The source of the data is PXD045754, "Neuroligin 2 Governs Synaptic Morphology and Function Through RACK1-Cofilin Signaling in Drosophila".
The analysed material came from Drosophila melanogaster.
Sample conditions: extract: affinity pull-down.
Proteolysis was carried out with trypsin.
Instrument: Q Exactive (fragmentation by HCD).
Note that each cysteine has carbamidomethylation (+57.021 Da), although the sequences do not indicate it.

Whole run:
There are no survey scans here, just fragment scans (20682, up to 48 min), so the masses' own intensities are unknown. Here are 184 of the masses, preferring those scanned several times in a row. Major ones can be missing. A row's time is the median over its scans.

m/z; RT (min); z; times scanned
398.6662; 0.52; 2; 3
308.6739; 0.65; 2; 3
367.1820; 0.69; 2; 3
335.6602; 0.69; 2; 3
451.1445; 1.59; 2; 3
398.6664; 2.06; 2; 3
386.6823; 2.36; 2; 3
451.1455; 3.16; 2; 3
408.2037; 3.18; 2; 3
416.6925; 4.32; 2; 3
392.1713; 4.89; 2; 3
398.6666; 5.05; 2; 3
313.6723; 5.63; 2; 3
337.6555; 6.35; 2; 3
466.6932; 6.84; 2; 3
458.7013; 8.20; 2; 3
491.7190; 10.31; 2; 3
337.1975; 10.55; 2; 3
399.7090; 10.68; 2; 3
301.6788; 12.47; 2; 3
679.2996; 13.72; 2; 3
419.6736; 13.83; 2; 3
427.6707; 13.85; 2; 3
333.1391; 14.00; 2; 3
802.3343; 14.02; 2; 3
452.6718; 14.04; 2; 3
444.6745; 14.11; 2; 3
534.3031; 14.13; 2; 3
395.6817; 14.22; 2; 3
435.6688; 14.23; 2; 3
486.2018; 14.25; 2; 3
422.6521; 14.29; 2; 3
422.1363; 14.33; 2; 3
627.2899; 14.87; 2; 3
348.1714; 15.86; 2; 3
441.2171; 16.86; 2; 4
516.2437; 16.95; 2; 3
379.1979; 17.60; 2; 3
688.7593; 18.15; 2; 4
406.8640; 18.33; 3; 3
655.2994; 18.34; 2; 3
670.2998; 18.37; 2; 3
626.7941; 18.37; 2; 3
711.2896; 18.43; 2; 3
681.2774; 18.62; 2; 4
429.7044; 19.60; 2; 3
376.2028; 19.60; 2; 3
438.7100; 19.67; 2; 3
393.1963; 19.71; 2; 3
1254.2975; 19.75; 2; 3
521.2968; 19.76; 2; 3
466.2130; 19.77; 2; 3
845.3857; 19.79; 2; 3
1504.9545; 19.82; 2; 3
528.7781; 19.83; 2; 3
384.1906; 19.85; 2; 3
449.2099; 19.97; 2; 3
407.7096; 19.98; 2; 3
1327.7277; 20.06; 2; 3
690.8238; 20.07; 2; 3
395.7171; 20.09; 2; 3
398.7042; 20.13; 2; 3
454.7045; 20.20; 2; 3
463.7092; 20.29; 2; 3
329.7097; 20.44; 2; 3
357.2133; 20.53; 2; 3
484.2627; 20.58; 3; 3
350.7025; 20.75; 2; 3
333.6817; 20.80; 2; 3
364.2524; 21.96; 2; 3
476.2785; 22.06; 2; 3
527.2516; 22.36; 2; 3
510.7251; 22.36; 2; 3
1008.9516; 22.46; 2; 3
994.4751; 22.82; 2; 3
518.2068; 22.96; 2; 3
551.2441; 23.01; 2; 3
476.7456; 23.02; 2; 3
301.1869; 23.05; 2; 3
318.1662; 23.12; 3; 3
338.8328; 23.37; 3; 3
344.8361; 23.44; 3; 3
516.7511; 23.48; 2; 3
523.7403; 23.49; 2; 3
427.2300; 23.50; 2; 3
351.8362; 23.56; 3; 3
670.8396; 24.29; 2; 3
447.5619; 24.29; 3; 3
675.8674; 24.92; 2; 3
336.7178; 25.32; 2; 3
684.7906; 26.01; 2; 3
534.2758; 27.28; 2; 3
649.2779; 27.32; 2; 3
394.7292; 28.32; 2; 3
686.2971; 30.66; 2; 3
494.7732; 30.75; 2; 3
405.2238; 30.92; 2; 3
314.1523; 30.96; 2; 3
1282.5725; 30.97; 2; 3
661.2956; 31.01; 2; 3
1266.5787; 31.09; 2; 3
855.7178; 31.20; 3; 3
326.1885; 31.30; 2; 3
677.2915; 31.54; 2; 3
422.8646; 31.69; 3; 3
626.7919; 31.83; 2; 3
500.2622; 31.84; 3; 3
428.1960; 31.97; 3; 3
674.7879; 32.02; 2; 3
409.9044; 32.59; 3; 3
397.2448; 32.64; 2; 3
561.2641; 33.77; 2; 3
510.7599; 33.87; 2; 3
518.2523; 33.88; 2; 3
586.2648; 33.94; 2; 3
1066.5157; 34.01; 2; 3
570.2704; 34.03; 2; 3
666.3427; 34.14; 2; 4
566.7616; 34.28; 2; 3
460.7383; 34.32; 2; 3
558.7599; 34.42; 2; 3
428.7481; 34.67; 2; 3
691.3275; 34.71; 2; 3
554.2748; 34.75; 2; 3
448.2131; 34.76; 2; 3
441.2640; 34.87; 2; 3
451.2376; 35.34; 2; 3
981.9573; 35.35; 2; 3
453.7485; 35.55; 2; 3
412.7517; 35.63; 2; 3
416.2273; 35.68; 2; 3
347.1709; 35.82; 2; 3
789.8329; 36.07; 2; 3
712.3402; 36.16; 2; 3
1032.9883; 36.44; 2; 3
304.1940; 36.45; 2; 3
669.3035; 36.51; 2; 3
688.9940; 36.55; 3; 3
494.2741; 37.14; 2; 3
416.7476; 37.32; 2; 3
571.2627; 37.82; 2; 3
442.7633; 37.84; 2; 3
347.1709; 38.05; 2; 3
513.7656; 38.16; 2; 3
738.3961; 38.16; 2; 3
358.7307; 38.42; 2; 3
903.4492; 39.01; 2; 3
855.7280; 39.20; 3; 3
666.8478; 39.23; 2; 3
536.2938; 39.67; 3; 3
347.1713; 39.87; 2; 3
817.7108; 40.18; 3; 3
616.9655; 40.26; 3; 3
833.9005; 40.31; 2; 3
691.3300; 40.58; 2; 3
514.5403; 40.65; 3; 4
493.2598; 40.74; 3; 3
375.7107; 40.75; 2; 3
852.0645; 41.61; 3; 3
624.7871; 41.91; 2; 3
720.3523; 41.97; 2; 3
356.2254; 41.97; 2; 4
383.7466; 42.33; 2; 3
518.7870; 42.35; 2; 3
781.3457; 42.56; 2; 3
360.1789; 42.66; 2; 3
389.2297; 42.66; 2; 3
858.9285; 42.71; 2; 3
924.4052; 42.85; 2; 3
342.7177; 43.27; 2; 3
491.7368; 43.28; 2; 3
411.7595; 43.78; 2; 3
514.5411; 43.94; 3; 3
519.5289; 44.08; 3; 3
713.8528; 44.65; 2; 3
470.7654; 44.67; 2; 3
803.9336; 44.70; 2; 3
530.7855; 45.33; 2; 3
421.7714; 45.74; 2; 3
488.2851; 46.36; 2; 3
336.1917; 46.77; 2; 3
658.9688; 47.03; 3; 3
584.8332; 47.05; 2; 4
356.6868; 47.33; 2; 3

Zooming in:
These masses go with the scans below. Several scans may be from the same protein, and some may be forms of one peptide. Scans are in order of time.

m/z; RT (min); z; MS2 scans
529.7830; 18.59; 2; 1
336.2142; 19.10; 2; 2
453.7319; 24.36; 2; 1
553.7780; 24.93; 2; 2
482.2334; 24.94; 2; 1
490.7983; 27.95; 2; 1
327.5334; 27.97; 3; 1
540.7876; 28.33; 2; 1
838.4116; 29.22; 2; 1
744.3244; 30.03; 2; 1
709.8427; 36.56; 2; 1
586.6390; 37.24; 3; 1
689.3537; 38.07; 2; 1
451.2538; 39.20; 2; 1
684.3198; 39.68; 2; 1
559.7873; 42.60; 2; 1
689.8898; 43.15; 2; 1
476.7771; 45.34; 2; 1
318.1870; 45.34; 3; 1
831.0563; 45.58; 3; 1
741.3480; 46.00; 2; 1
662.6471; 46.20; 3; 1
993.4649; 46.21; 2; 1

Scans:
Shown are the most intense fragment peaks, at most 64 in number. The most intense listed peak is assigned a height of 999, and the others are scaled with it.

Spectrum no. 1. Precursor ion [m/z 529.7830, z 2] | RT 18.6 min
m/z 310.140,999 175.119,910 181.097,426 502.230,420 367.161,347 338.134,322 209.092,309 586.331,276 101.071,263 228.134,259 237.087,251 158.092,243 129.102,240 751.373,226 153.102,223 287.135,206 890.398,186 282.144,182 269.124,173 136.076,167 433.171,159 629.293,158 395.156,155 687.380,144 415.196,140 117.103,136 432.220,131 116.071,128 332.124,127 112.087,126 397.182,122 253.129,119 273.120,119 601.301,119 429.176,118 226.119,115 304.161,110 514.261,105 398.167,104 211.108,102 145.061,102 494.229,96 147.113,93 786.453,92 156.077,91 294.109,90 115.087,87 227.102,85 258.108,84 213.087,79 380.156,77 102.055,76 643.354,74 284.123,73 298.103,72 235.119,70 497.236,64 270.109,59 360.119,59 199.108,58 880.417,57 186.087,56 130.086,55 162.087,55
Suggested sequence: SGQVTPTGVGR [very strong]
Fragment assignments: [(101.071, "imm Q"), (112.087, "imm R-NH3"), (145.061, "b2"), (158.092, "y1-NH3"), (175.119, "y1"), (273.120, "b3"), (586.331, "y6"), (687.380, "y7"), (786.453, "y8")]

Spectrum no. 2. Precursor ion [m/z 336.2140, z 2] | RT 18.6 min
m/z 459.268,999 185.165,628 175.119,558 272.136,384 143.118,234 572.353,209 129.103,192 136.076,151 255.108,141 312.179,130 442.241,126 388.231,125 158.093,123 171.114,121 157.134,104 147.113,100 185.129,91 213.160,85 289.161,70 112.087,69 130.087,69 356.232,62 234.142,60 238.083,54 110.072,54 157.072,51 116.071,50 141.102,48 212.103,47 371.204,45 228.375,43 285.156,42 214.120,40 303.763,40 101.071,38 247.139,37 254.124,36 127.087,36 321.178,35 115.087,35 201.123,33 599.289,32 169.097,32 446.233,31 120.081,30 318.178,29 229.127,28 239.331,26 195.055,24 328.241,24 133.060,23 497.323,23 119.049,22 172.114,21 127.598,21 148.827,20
Suggested sequence: VILGGGR [very weak]; or VLIGGGR [very weak]
I/L variants: identical fragment masses.
Fragment assignments, taking the likeliest candidate: [(112.087, "imm R-NH3"), (143.118, "internal LG-CO"), (158.093, "y1-NH3"), (171.114, "internal LG"), (175.119, "y1"), (185.165, "a2"), (213.160, "b2"), (272.136, "y3-NH3"), (285.156, "internal LGGG"), (289.161, "y3"), (442.241, "y5-NH3"), (459.268, "y5"), (572.353, "y6")]

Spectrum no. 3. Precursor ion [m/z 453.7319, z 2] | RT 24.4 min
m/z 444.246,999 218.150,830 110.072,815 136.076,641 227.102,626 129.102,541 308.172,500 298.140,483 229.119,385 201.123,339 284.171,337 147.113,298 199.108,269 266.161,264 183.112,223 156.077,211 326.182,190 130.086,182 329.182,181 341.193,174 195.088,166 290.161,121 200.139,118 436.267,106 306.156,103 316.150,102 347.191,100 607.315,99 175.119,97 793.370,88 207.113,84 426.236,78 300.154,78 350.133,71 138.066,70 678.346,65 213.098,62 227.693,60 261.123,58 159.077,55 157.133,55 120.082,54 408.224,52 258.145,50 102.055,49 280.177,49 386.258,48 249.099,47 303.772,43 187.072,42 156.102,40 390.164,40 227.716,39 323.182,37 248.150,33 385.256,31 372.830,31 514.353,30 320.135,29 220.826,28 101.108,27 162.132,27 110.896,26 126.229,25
Suggested sequence: IDAYPEAK [very strong]
Fragment assignments: [(101.108, "imm K"), (102.055, "imm E"), (129.102, "y1-H2O"), (130.086, "y1-NH3"), (136.076, "imm Y"), (147.113, "y1"), (200.139, "y2-H2O"), (201.123, "a2"), (218.150, "y2"), (229.119, "b2"), (298.140, "internal PEA"), (300.154, "b3"), (329.182, "y3-H2O"), (347.191, "y3"), (350.133, "internal DAY"), (390.164, "internal YPE"), (426.236, "y4-H2O"), (444.246, "y4"), (607.315, "y5"), (678.346, "y6"), (793.370, "y7")]

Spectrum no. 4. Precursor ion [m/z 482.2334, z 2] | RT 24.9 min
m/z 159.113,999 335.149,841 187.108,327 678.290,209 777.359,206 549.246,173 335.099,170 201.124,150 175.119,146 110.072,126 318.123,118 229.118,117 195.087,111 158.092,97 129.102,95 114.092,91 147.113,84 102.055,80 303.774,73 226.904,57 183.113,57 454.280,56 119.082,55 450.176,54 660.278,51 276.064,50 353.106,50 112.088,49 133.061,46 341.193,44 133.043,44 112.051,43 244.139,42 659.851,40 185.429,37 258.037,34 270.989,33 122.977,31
Suggested sequence: SVVEVDCR [very strong]
Fragment assignments: [(102.055, "imm E"), (112.088, "imm R-NH3"), (133.043, "imm C(cam)"), (158.092, "y1-NH3"), (159.113, "a2"), (175.119, "y1"), (187.108, "b2"), (201.124, "internal VE-CO"), (229.118, "internal VE"), (276.064, "internal DC"), (318.123, "y2-NH3"), (335.149, "y2"), (450.176, "y3"), (549.246, "y4"), (660.278, "y5-H2O"), (678.290, "y5"), (777.359, "y6")]

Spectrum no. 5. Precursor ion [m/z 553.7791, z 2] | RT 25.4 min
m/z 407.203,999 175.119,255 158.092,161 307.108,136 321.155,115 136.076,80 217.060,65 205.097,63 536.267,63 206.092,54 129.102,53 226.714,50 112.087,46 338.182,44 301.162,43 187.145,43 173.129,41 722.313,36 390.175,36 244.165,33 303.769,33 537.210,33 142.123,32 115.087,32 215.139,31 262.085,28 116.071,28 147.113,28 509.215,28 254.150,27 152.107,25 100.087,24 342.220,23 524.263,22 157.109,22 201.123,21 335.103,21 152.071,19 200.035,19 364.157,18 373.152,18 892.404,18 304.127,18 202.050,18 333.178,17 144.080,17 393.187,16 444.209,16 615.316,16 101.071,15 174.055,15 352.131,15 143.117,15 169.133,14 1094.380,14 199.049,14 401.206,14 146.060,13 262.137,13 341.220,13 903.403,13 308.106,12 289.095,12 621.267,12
Suggested sequence: LTGITCQADK [strong]
Fragment assignments: [(101.071, "imm Q"), (129.102, "y1-H2O"), (147.113, "y1"), (187.145, "a2"), (215.139, "b2"), (244.165, "a3"), (254.150, "b3-H2O"), (262.137, "y2"), (333.178, "y3"), (444.209, "y4-NH3"), (621.267, "y5"), (722.313, "y6")]

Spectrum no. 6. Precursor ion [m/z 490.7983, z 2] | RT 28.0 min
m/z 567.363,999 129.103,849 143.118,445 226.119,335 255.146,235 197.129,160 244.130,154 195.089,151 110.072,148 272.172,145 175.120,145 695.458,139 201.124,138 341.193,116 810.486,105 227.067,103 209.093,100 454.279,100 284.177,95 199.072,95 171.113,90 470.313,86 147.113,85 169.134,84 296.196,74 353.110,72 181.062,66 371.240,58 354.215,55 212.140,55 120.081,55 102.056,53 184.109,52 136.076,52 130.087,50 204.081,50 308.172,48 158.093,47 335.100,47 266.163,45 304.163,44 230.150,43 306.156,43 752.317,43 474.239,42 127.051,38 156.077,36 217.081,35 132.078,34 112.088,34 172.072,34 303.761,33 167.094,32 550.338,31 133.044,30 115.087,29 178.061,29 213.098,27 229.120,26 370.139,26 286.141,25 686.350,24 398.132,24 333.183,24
Suggested sequence: GIDKPVVPR [very strong]
Fragment assignments: [(112.088, "imm R-NH3"), (143.118, "a2"), (158.093, "y1-NH3"), (171.113, "b2"), (175.120, "y1"), (255.146, "y2-NH3"), (272.172, "y2"), (286.141, "b3"), (296.196, "internal PVV"), (354.215, "y3-NH3"), (371.240, "y3"), (470.313, "y4"), (550.338, "y5-NH3"), (567.363, "y5"), (695.458, "y6"), (810.486, "y7")]

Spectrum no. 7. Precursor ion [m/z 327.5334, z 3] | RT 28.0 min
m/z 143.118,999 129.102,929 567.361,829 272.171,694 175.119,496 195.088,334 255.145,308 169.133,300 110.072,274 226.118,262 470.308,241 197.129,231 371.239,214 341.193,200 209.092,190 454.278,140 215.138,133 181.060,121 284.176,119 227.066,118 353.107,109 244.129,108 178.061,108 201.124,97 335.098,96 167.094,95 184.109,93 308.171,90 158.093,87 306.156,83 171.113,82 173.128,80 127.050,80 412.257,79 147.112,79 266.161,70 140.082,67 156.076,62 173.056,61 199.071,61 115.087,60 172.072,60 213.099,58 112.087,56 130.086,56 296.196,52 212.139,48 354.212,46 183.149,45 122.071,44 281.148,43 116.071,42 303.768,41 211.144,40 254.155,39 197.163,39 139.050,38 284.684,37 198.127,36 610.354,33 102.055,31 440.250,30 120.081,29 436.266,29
The same neutral mass as scan 6, in a different charge state and at about the same time. Shared peaks include that scan's b2, y1, y2, y3, y4 and y5.
Suggested sequence: GIDKPVVPR [very strong]
Fragment assignments: [(112.087, "imm R-NH3"), (143.118, "a2"), (158.093, "y1-NH3"), (169.133, "internal PV-CO"), (171.113, "b2"), (175.119, "y1"), (197.129, "internal PV"), (244.129, "internal DK"), (255.145, "y2-NH3"), (272.171, "y2"), (296.196, "internal PVV"), (354.212, "y3-NH3"), (371.239, "y3"), (440.250, "internal DKPV"), (470.308, "y4"), (567.361, "y5"), (610.354, "b6")]

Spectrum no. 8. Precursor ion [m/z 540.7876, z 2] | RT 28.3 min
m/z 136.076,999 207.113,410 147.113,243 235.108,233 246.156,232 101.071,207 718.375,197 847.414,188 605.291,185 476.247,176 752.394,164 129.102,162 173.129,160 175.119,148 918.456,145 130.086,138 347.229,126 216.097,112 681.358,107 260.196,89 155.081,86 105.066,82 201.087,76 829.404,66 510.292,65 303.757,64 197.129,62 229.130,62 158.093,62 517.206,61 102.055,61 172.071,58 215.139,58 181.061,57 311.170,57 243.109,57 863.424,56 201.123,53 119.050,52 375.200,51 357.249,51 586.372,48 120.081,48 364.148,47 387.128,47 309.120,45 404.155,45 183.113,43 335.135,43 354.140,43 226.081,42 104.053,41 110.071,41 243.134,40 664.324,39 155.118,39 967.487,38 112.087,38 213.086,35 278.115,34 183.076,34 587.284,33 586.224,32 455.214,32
Suggested sequence: LSQAGNYSIK [very strong]
Fragment assignments: [(101.071, "imm Q"), (129.102, "y1-H2O"), (130.086, "y1-NH3"), (136.076, "imm Y"), (147.113, "y1"), (173.129, "a2"), (183.113, "b2-H2O"), (201.123, "b2"), (243.109, "internal AGN"), (260.196, "y2"), (311.170, "b3-H2O"), (335.135, "internal GNY"), (347.229, "y3"), (510.292, "y4"), (664.324, "y6-NH3"), (681.358, "y6"), (752.394, "y7"), (863.424, "y8-NH3"), (967.487, "y9")]
Probable second peptide in the scan: YAELETEAR, charge 2, m/z 541.26; its peaks: y1 175.119, b2 235.108, y2 246.156, b3 364.148, y3 375.200, y4 476.247, y5 605.291, y6 718.375, y7 847.414, y8 918.456

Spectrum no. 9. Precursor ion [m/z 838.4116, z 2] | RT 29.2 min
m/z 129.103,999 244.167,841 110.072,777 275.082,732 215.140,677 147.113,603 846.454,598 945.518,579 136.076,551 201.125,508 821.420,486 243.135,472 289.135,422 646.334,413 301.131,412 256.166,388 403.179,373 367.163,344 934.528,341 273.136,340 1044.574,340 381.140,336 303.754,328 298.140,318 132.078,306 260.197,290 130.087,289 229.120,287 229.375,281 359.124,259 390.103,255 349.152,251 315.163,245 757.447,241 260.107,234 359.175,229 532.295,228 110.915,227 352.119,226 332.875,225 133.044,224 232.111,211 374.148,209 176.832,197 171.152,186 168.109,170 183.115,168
Suggested sequence: LEDNCVVTVNCKPK [very strong]
Fragment assignments: [(129.103, "y1-H2O"), (130.087, "y1-NH3"), (133.044, "imm C(cam)"), (147.113, "y1"), (215.140, "a2"), (243.135, "b2"), (244.167, "y2"), (359.124, "internal EDN"), (359.175, "internal CVV"), (403.179, "internal NCK"), (532.295, "y4"), (646.334, "y5"), (846.454, "y7"), (945.518, "y8")]

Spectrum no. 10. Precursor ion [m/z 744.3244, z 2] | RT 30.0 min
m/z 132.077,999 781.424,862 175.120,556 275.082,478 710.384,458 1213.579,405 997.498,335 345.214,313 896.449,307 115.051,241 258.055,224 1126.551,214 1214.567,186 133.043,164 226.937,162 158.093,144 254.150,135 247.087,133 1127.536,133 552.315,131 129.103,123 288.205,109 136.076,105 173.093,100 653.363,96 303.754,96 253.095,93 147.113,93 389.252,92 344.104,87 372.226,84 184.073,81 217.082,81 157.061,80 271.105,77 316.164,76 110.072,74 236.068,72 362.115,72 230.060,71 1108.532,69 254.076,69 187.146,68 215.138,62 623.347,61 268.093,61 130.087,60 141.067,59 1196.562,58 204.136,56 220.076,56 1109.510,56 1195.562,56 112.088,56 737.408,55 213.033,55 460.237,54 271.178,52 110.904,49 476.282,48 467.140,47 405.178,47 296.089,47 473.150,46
Suggested sequence: NCSETDAGTYTIR [very strong]
Fragment assignments: [(112.088, "imm R-NH3"), (133.043, "imm C(cam)"), (136.076, "imm Y"), (158.093, "y1-NH3"), (175.120, "y1"), (187.146, "internal TI-CO"), (215.138, "internal TI"), (217.082, "internal SE"), (247.087, "a2"), (258.055, "b2-NH3"), (271.178, "y2-NH3"), (275.082, "b2"), (288.205, "y2"), (344.104, "b3-H2O"), (362.115, "b3"), (372.226, "y3-NH3"), (389.252, "y3"), (473.150, "b4-H2O"), (552.315, "y4"), (653.363, "y5"), (710.384, "y6"), (781.424, "y7"), (896.449, "y8"), (997.498, "y9"), (1108.532, "y10-H2O"), (1109.510, "y10-NH3"), (1126.551, "y10"), (1195.562, "y11-H2O"), (1196.562, "y11-NH3"), (1213.579, "y11")]

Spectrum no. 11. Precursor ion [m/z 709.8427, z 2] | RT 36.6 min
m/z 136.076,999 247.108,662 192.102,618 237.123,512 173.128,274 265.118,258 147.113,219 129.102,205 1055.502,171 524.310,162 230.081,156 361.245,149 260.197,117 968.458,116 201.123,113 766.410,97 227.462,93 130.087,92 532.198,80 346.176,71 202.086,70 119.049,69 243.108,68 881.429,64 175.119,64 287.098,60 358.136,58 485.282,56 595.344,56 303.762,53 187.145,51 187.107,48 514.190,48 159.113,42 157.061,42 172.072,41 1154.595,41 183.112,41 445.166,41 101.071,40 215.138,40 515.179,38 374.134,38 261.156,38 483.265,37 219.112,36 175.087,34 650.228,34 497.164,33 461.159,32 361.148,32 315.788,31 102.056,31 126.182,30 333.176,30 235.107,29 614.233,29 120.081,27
Suggested sequence: YTVSSDGNAYTLK [very strong]
Fragment assignments: [(129.102, "y1-H2O"), (130.087, "y1-NH3"), (136.076, "imm Y"), (147.113, "y1"), (159.113, "internal VS-CO"), (172.072, "internal GN"), (173.128, "internal TV-CO"), (183.112, "internal TV-H2O"), (187.107, "internal VS"), (187.145, "internal TL-CO"), (201.123, "internal TV"), (215.138, "internal TL"), (235.107, "internal AY"), (237.123, "a2"), (243.108, "internal GNA"), (247.108, "b2-H2O"), (260.197, "y2"), (265.118, "b2"), (287.098, "internal DGN"), (346.176, "b3-H2O"), (358.136, "internal DGNA"), (361.245, "y3"), (374.134, "internal SDGN"), (524.310, "y4"), (595.344, "y5"), (766.410, "y7"), (881.429, "y8"), (1055.502, "y10")]

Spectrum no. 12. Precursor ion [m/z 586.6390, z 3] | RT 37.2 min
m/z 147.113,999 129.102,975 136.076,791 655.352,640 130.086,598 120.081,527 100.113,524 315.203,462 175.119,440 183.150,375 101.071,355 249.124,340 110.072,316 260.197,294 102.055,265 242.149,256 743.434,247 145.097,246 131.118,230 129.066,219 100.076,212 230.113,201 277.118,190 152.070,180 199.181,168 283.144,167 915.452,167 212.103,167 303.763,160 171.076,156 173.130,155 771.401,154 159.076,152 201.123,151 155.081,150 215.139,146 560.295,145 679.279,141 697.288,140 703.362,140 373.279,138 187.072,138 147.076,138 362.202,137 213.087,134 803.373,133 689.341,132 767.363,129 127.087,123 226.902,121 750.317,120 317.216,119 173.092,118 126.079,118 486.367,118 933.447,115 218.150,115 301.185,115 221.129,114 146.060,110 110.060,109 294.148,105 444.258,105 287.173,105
Suggested sequence: ATNEHGSATSSTQLLIK [strong]
Fragment assignments: [(101.071, "imm Q"), (102.055, "imm E"), (110.072, "imm H"), (129.102, "y1-H2O"), (130.086, "y1-NH3"), (145.097, "a2"), (147.113, "y1"), (155.081, "b2-H2O"), (173.092, "b2"), (260.197, "y2"), (277.118, "b5++"), (373.279, "y3"), (486.367, "y4"), (679.279, "b7-H2O"), (697.288, "b7"), (750.317, "b8-H2O")]

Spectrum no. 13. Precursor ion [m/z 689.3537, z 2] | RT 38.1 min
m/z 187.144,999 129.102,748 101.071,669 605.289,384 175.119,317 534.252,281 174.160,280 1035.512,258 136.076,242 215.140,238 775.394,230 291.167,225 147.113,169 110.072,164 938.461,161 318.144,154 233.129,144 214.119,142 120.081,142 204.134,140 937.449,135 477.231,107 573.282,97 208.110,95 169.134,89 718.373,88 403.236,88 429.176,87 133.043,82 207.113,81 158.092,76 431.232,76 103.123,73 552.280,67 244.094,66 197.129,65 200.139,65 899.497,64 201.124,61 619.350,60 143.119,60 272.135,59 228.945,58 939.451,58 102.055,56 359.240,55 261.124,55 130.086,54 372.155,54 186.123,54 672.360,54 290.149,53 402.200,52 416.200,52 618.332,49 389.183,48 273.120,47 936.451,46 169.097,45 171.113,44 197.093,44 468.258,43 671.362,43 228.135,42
Suggested sequence: TLQPYGLAGGESGK [very strong]
Fragment assignments: [(101.071, "imm Q"), (102.055, "imm E"), (129.102, "y1-H2O"), (130.086, "y1-NH3"), (136.076, "imm Y"), (143.119, "internal GL-CO"), (147.113, "y1"), (171.113, "internal GL"), (186.123, "y2-H2O"), (187.144, "a2"), (197.129, "b2-H2O"), (204.134, "y2"), (215.140, "b2"), (233.129, "internal PY-CO"), (244.094, "internal GGE"), (261.124, "internal PY"), (291.167, "y3"), (318.144, "internal PYG"), (389.183, "internal QPY"), (402.200, "y4-H2O"), (431.232, "internal PYGL"), (477.231, "y5"), (534.252, "y6"), (573.282, "y12-H2O++"), (605.289, "y7"), (718.373, "y8"), (775.394, "y9"), (938.461, "y10"), (1035.512, "y11")]

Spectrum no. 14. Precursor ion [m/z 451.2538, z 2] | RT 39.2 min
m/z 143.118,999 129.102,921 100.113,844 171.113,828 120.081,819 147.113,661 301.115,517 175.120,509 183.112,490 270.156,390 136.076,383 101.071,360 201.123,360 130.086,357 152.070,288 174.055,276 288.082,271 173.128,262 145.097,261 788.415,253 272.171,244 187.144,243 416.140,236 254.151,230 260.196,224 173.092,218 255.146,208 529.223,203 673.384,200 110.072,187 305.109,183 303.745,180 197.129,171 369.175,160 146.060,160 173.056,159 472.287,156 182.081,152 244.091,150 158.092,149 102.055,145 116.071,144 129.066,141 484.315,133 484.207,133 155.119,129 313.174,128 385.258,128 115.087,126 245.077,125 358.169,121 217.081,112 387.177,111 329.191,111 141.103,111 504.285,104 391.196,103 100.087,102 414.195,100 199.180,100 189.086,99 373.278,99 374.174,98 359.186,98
Suggested sequence: LDGDQLLK [strong]
Fragment assignments: [(101.071, "imm Q"), (129.102, "y1-H2O"), (130.086, "y1-NH3"), (147.113, "y1"), (201.123, "a2"), (260.196, "y2"), (373.278, "y3"), (484.315, "y4-NH3"), (529.223, "b5"), (673.384, "y6"), (788.415, "y7")]

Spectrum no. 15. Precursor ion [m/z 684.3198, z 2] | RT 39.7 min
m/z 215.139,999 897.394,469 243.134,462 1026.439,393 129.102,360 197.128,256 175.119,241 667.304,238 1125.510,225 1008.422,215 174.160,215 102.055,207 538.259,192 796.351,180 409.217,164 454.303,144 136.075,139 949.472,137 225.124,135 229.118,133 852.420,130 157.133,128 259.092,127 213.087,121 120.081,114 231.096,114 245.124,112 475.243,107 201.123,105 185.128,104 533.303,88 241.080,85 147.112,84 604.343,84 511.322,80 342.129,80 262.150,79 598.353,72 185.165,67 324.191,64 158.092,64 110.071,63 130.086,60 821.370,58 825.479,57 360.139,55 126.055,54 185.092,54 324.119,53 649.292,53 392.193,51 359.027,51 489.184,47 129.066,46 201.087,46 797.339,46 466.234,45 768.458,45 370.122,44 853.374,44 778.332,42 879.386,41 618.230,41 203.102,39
Suggested sequence: ELVETEEEFSR [very strong]
Fragment assignments: [(102.055, "a1"), (120.081, "imm F"), (158.092, "y1-NH3"), (175.119, "y1"), (201.123, "internal VE-CO"), (203.102, "internal ET-CO"), (213.087, "internal ET-H2O"), (215.139, "a2"), (225.124, "b2-H2O"), (229.118, "internal VE"), (231.096, "internal ET"), (241.080, "internal EE-H2O"), (243.134, "b2"), (245.124, "y2-NH3"), (259.092, "internal EE"), (262.150, "y2"), (324.191, "b3-H2O"), (342.129, "internal ETE-H2O"), (360.139, "internal ETE"), (392.193, "y3-NH3"), (409.217, "y3"), (489.184, "internal ETEE"), (538.259, "y4"), (649.292, "y5-H2O"), (667.304, "y5"), (778.332, "y6-H2O"), (796.351, "y6"), (879.386, "y7-H2O"), (897.394, "y7"), (1008.422, "y8-H2O"), (1026.439, "y8"), (1125.510, "y9")]
Probable second peptide in the scan: LAEETGGLSGPPLK, charge 2, m/z 684.87; its peaks: y1 147.112, b2 185.128, y4 454.303, y5 511.322, y6 598.353, y8 768.458, y9 825.479

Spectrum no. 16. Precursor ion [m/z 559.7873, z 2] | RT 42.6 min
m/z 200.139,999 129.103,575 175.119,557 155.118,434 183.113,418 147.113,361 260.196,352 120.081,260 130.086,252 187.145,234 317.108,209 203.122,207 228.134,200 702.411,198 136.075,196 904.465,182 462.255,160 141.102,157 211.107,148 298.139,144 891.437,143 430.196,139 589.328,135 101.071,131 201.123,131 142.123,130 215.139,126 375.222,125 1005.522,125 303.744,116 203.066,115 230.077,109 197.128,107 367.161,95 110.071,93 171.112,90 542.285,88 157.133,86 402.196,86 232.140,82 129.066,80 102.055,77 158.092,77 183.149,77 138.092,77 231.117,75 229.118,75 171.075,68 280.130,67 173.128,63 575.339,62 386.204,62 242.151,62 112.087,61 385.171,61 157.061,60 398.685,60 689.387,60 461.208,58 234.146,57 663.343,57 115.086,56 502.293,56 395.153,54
Suggested sequence: NLSDNLSDLK [very strong]
Fragment assignments: [(129.103, "y1-H2O"), (130.086, "y1-NH3"), (147.113, "y1"), (200.139, "a2"), (211.107, "b2-NH3"), (228.134, "b2"), (260.196, "y2"), (298.139, "b3-NH3"), (317.108, "internal SDN"), (375.222, "y3"), (402.196, "a4"), (430.196, "b4"), (462.255, "y4"), (575.339, "y5"), (689.387, "y6"), (891.437, "y8")]

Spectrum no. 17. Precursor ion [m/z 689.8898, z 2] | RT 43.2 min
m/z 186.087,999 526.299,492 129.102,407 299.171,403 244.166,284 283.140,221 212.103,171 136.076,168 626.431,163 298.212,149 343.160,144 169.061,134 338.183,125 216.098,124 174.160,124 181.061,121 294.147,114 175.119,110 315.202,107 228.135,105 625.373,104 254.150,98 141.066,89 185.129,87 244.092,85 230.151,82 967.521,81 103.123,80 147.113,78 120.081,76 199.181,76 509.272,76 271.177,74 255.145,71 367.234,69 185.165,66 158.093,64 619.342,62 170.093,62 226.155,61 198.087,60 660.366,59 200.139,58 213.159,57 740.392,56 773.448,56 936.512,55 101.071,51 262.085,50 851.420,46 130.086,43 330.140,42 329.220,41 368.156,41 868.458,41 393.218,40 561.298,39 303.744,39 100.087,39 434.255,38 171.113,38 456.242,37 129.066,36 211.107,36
Suggested sequence: ANLIVQDVPNAPK [very strong]
Fragment assignments: [(101.071, "imm Q"), (129.102, "y1-H2O"), (130.086, "y1-NH3"), (147.113, "y1"), (158.093, "a2"), (169.061, "b2-NH3"), (185.165, "internal IV-CO"), (186.087, "b2"), (200.139, "internal NL-CO"), (212.103, "internal PN"), (213.159, "internal IV"), (216.098, "internal QD-CO"), (226.155, "y2-H2O"), (228.135, "internal NL"), (244.092, "internal QD"), (244.166, "y2"), (271.177, "a3"), (283.140, "internal PNA"), (299.171, "b3"), (315.202, "y3"), (343.160, "internal VQD"), (456.242, "internal IVQD"), (509.272, "y5-NH3"), (526.299, "y5"), (625.373, "y6"), (740.392, "y7"), (851.420, "y8-NH3"), (868.458, "y8"), (967.521, "y9")]

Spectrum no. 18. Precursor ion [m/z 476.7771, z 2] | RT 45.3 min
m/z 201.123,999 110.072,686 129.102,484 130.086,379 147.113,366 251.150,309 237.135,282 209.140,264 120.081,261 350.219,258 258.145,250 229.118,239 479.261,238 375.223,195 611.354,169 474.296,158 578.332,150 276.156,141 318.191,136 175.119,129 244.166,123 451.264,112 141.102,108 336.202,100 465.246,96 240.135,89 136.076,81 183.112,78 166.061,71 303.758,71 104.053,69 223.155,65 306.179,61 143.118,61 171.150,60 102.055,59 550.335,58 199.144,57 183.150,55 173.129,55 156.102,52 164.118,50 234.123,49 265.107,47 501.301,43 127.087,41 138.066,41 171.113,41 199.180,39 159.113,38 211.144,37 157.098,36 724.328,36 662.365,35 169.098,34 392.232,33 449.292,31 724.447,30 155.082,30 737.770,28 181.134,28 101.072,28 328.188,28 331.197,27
Suggested sequence: DLLHVVEK [very strong]
Fragment assignments: [(102.055, "imm E"), (110.072, "imm H"), (129.102, "y1-H2O"), (130.086, "y1-NH3"), (147.113, "y1"), (171.150, "internal VV-CO"), (199.144, "internal VV"), (201.123, "a2"), (209.140, "internal HV-CO"), (223.155, "internal LH-CO"), (229.118, "b2"), (237.135, "internal HV"), (240.135, "b4++"), (251.150, "internal LH"), (258.145, "y2-H2O"), (276.156, "y2"), (306.179, "y5++"), (328.188, "internal VVE"), (336.202, "internal HVV"), (350.219, "internal LHV"), (375.223, "y3"), (451.264, "a4"), (465.246, "internal HVVE"), (474.296, "y4"), (479.261, "b4"), (550.335, "a5"), (578.332, "b5"), (611.354, "y5"), (724.447, "y6")]

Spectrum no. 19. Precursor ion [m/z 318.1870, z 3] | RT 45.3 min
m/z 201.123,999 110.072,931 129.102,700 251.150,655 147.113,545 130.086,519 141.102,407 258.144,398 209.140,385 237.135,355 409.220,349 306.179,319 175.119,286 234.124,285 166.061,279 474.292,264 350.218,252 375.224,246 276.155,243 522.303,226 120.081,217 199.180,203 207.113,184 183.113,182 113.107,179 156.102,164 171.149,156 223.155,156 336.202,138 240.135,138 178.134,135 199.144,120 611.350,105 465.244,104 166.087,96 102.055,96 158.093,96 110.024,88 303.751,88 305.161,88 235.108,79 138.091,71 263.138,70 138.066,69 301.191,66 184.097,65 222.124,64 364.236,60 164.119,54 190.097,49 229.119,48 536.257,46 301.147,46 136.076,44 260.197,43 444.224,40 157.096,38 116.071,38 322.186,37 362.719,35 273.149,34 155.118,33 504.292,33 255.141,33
Same neutral mass as scan 18, at another charge and at about the same time. The peaks in common include scan 18's b2, b4++, y1, y2, y3, y4, y5 and y5++.
Suggested sequence: DLLHVVEK [very strong]
Fragment assignments: [(102.055, "imm E"), (110.072, "imm H"), (129.102, "y1-H2O"), (130.086, "y1-NH3"), (147.113, "y1"), (201.123, "a2"), (229.119, "b2"), (240.135, "b4++"), (258.144, "y2-H2O"), (276.155, "y2"), (306.179, "y5++"), (336.202, "internal HVV"), (350.218, "internal LHV"), (362.719, "y6++"), (364.236, "internal LLH"), (375.224, "y3"), (465.244, "internal HVVE"), (474.292, "y4"), (611.350, "y5")]

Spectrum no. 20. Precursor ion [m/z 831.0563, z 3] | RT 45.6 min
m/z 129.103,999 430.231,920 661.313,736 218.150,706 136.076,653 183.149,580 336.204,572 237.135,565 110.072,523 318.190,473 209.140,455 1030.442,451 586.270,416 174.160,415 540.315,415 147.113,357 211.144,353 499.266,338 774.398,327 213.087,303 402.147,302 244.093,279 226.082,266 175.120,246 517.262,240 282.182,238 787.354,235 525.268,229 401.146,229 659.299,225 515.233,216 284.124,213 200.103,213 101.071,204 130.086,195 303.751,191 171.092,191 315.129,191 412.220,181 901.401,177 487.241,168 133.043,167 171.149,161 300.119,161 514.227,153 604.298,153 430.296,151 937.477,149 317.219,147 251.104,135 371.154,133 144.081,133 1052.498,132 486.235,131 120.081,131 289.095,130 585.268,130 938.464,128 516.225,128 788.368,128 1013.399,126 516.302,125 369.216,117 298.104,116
Suggested sequence: HVVYCQNEPLAQDYLGSSPDAK [very strong]
Fragment assignments: [(101.071, "imm Q"), (110.072, "imm H"), (129.103, "y1-H2O"), (130.086, "y1-NH3"), (133.043, "imm C(cam)"), (136.076, "imm Y"), (147.113, "y1"), (183.149, "internal PL-CO"), (200.103, "internal AQ"), (209.140, "a2"), (211.144, "internal PL"), (213.087, "internal PD"), (218.150, "y2"), (226.082, "internal NE-H2O"), (237.135, "b2"), (244.093, "internal NE"), (282.182, "internal PLA"), (284.124, "internal PDA"), (289.095, "internal CQ"), (300.119, "internal SPD"), (315.129, "internal AQD"), (318.190, "b3-H2O"), (336.204, "b3"), (371.154, "internal SPDA"), (412.220, "y4-H2O"), (430.231, "y4"), (499.266, "b4"), (517.262, "y5"), (525.268, "internal PLAQD"), (604.298, "y6"), (659.299, "b5"), (661.313, "y7"), (774.398, "y8"), (787.354, "b6"), (901.401, "b7"), (1030.442, "b8"), (1052.498, "y10")]

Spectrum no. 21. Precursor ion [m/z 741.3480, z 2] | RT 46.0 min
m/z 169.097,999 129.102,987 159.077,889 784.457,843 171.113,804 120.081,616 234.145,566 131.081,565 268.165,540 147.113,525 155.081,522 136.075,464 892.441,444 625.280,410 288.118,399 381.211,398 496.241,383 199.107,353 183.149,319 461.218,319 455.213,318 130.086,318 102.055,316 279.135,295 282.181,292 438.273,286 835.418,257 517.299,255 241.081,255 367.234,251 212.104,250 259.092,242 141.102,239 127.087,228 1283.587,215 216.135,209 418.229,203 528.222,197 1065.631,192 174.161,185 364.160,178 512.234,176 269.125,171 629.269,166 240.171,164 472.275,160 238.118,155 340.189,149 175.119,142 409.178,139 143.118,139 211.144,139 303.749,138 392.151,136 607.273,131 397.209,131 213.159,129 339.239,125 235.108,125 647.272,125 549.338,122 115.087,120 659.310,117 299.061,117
Suggested sequence: TPGGGGYGPIEDFSK [very strong]
Fragment assignments: [(102.055, "imm E"), (120.081, "imm F"), (129.102, "y1-H2O"), (130.086, "y1-NH3"), (136.075, "imm Y"), (147.113, "y1"), (171.113, "a2"), (199.107, "b2"), (212.104, "internal PGG"), (216.135, "y2-H2O"), (234.145, "y2"), (238.118, "b3-H2O"), (268.165, "internal GPI"), (269.125, "internal PGGG"), (340.189, "internal PIE"), (381.211, "y3"), (397.209, "internal GPIE"), (409.178, "b6-H2O"), (455.213, "internal PIED"), (496.241, "y4"), (607.273, "y5-H2O"), (625.280, "y5"), (629.269, "b8-H2O"), (647.272, "b8"), (835.418, "y7"), (892.441, "y8"), (1283.587, "y13")]
Probable second peptide in the scan: SAEEPAIPAVVAAEK, charge 2, m/z 741.40; its peaks: b2 159.077, b3 288.118, y4 418.229, y5 517.299, y8 784.457, y11 1065.631

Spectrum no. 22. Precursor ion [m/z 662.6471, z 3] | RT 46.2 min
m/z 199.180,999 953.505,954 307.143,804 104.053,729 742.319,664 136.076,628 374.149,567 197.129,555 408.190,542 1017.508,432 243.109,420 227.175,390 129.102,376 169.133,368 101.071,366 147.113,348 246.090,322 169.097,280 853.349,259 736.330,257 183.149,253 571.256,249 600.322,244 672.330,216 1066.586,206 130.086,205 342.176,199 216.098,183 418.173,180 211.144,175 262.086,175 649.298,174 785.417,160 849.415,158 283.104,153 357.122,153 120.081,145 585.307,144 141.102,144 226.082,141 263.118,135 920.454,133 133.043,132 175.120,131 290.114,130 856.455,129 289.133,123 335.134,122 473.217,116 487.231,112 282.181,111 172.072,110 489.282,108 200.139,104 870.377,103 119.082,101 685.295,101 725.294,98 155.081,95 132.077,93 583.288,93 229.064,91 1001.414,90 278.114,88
Suggested sequence: LIMNQVATNMQGNYTCK [very strong]
Fragment assignments: [(101.071, "imm Q"), (104.053, "imm M"), (129.102, "y1-H2O"), (130.086, "y1-NH3"), (133.043, "imm C(cam)"), (136.076, "imm Y"), (147.113, "y1"), (172.072, "internal GN"), (199.180, "a2"), (216.098, "internal TN"), (227.175, "b2"), (243.109, "internal NQ"), (246.090, "internal MN"), (262.086, "internal TC"), (278.114, "internal NY"), (289.133, "y2-H2O"), (290.114, "y2-NH3"), (307.143, "y2"), (335.134, "internal GNY"), (342.176, "internal NQV"), (374.149, "internal MNQ"), (408.190, "y3"), (418.173, "internal ATNM"), (473.217, "internal MNQV"), (487.231, "internal IMNQ"), (571.256, "y4"), (583.288, "b5-NH3"), (600.322, "b5"), (685.295, "y5"), (725.294, "y6-NH3"), (742.319, "y6"), (853.349, "y7-NH3"), (870.377, "y7"), (1001.414, "y8")]

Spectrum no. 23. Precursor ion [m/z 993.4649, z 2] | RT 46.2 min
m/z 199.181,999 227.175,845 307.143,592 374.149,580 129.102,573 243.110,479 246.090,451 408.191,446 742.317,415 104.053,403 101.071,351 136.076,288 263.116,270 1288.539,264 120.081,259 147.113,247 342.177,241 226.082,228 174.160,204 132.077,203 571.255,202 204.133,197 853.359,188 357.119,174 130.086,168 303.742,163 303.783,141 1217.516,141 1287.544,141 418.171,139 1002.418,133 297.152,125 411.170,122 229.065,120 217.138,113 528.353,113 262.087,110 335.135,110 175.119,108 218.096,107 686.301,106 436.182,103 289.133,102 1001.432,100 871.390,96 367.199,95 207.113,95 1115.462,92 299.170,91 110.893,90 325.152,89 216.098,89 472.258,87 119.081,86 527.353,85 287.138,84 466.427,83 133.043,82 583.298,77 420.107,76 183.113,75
The same neutral mass as scan 22, at another charge and at about the same time. The peaks in common include scan 22's b2, y1, y2, y3, y4 and y6.
Suggested sequence: LIMNQVATNMQGNYTCK [very strong]
Fragment assignments: [(101.071, "imm Q"), (104.053, "imm M"), (129.102, "y1-H2O"), (130.086, "y1-NH3"), (133.043, "imm C(cam)"), (136.076, "imm Y"), (147.113, "y1"), (199.181, "a2"), (216.098, "internal TN"), (218.096, "internal MN-CO"), (227.175, "b2"), (243.110, "internal NQ"), (246.090, "internal MN"), (262.087, "internal TC"), (289.133, "y2-H2O"), (299.170, "internal QVA"), (307.143, "y2"), (335.135, "internal GNY"), (342.177, "internal NQV"), (374.149, "internal MNQ"), (408.191, "y3"), (436.182, "internal GNYT"), (472.258, "b4"), (571.255, "y4"), (742.317, "y6"), (1115.462, "y9"), (1287.544, "y11")]

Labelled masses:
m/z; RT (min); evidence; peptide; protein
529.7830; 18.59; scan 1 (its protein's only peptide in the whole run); SGQVTPTGVGR; Skel (rests on one peptide)
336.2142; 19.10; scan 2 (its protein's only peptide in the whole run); VILGGGR (only a guess); Alp6, if the peptide is right (rests on one peptide)
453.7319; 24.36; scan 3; IDAYPEAK; Obsc
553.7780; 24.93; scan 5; LTGITCQADK; Nrg
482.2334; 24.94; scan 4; SVVEVDCR; RE08455p (Q8MS45)
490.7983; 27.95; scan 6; GIDKPVVPR; Obsc
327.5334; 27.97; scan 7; GIDKPVVPR; Obsc
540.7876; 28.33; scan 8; LSQAGNYSIK; Obsc
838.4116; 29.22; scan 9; LEDNCVVTVNCKPK; Obsc
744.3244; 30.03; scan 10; NCSETDAGTYTIR; Obsc
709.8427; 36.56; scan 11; YTVSSDGNAYTLK; Obsc
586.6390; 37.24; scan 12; ATNEHGSATSSTQLLIK; Obsc
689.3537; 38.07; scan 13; TLQPYGLAGGESGK; RE08455p (Q8MS45)
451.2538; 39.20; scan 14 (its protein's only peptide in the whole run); LDGDQLLK; Thioredoxin domain-containing protein 17 (Q32V02) (rests on one peptide)
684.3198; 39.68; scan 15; ELVETEEEFSR; Obsc
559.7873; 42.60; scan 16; NLSDNLSDLK; RE08455p (Q8MS45)
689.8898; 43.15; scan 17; ANLIVQDVPNAPK; Nrg
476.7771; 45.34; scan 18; DLLHVVEK; Obsc
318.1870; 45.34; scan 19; DLLHVVEK; Obsc
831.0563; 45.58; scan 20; HVVYCQNEPLAQDYLGSSPDAK; Obsc
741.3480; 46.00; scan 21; TPGGGGYGPIEDFSK; RE08455p (Q8MS45)
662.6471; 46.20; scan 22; LIMNQVATNMQGNYTCK; Obsc
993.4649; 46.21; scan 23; LIMNQVATNMQGNYTCK; Obsc

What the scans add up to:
- Scans 3, 6, 7, 8, 9, 10, 11, 12, 15, 18, 19, 20, 22 and 23: 11 peptides of Protein Obscurin (Obsc, A8DYP0). These scans cover residues 93-111, 115-123, 175-196, 1080-1092, 1475-1484, 1528-1535, 1552-1564, 1580-1596, 1658-1674 and 1682-1695 of its 4218 residues.
- Scans 4, 13, 16 and 21: 4 peptides of RE08455p (CG4752, Q8MS45). These scans cover residues 130-137, 918-927, 1204-1217 and 1251-1265 of its 1294 residues.
- Scans 5 and 17: 2 peptides of Neuroglian (Nrg, P20241). These scans cover residues 607-629 of its 1302 residues.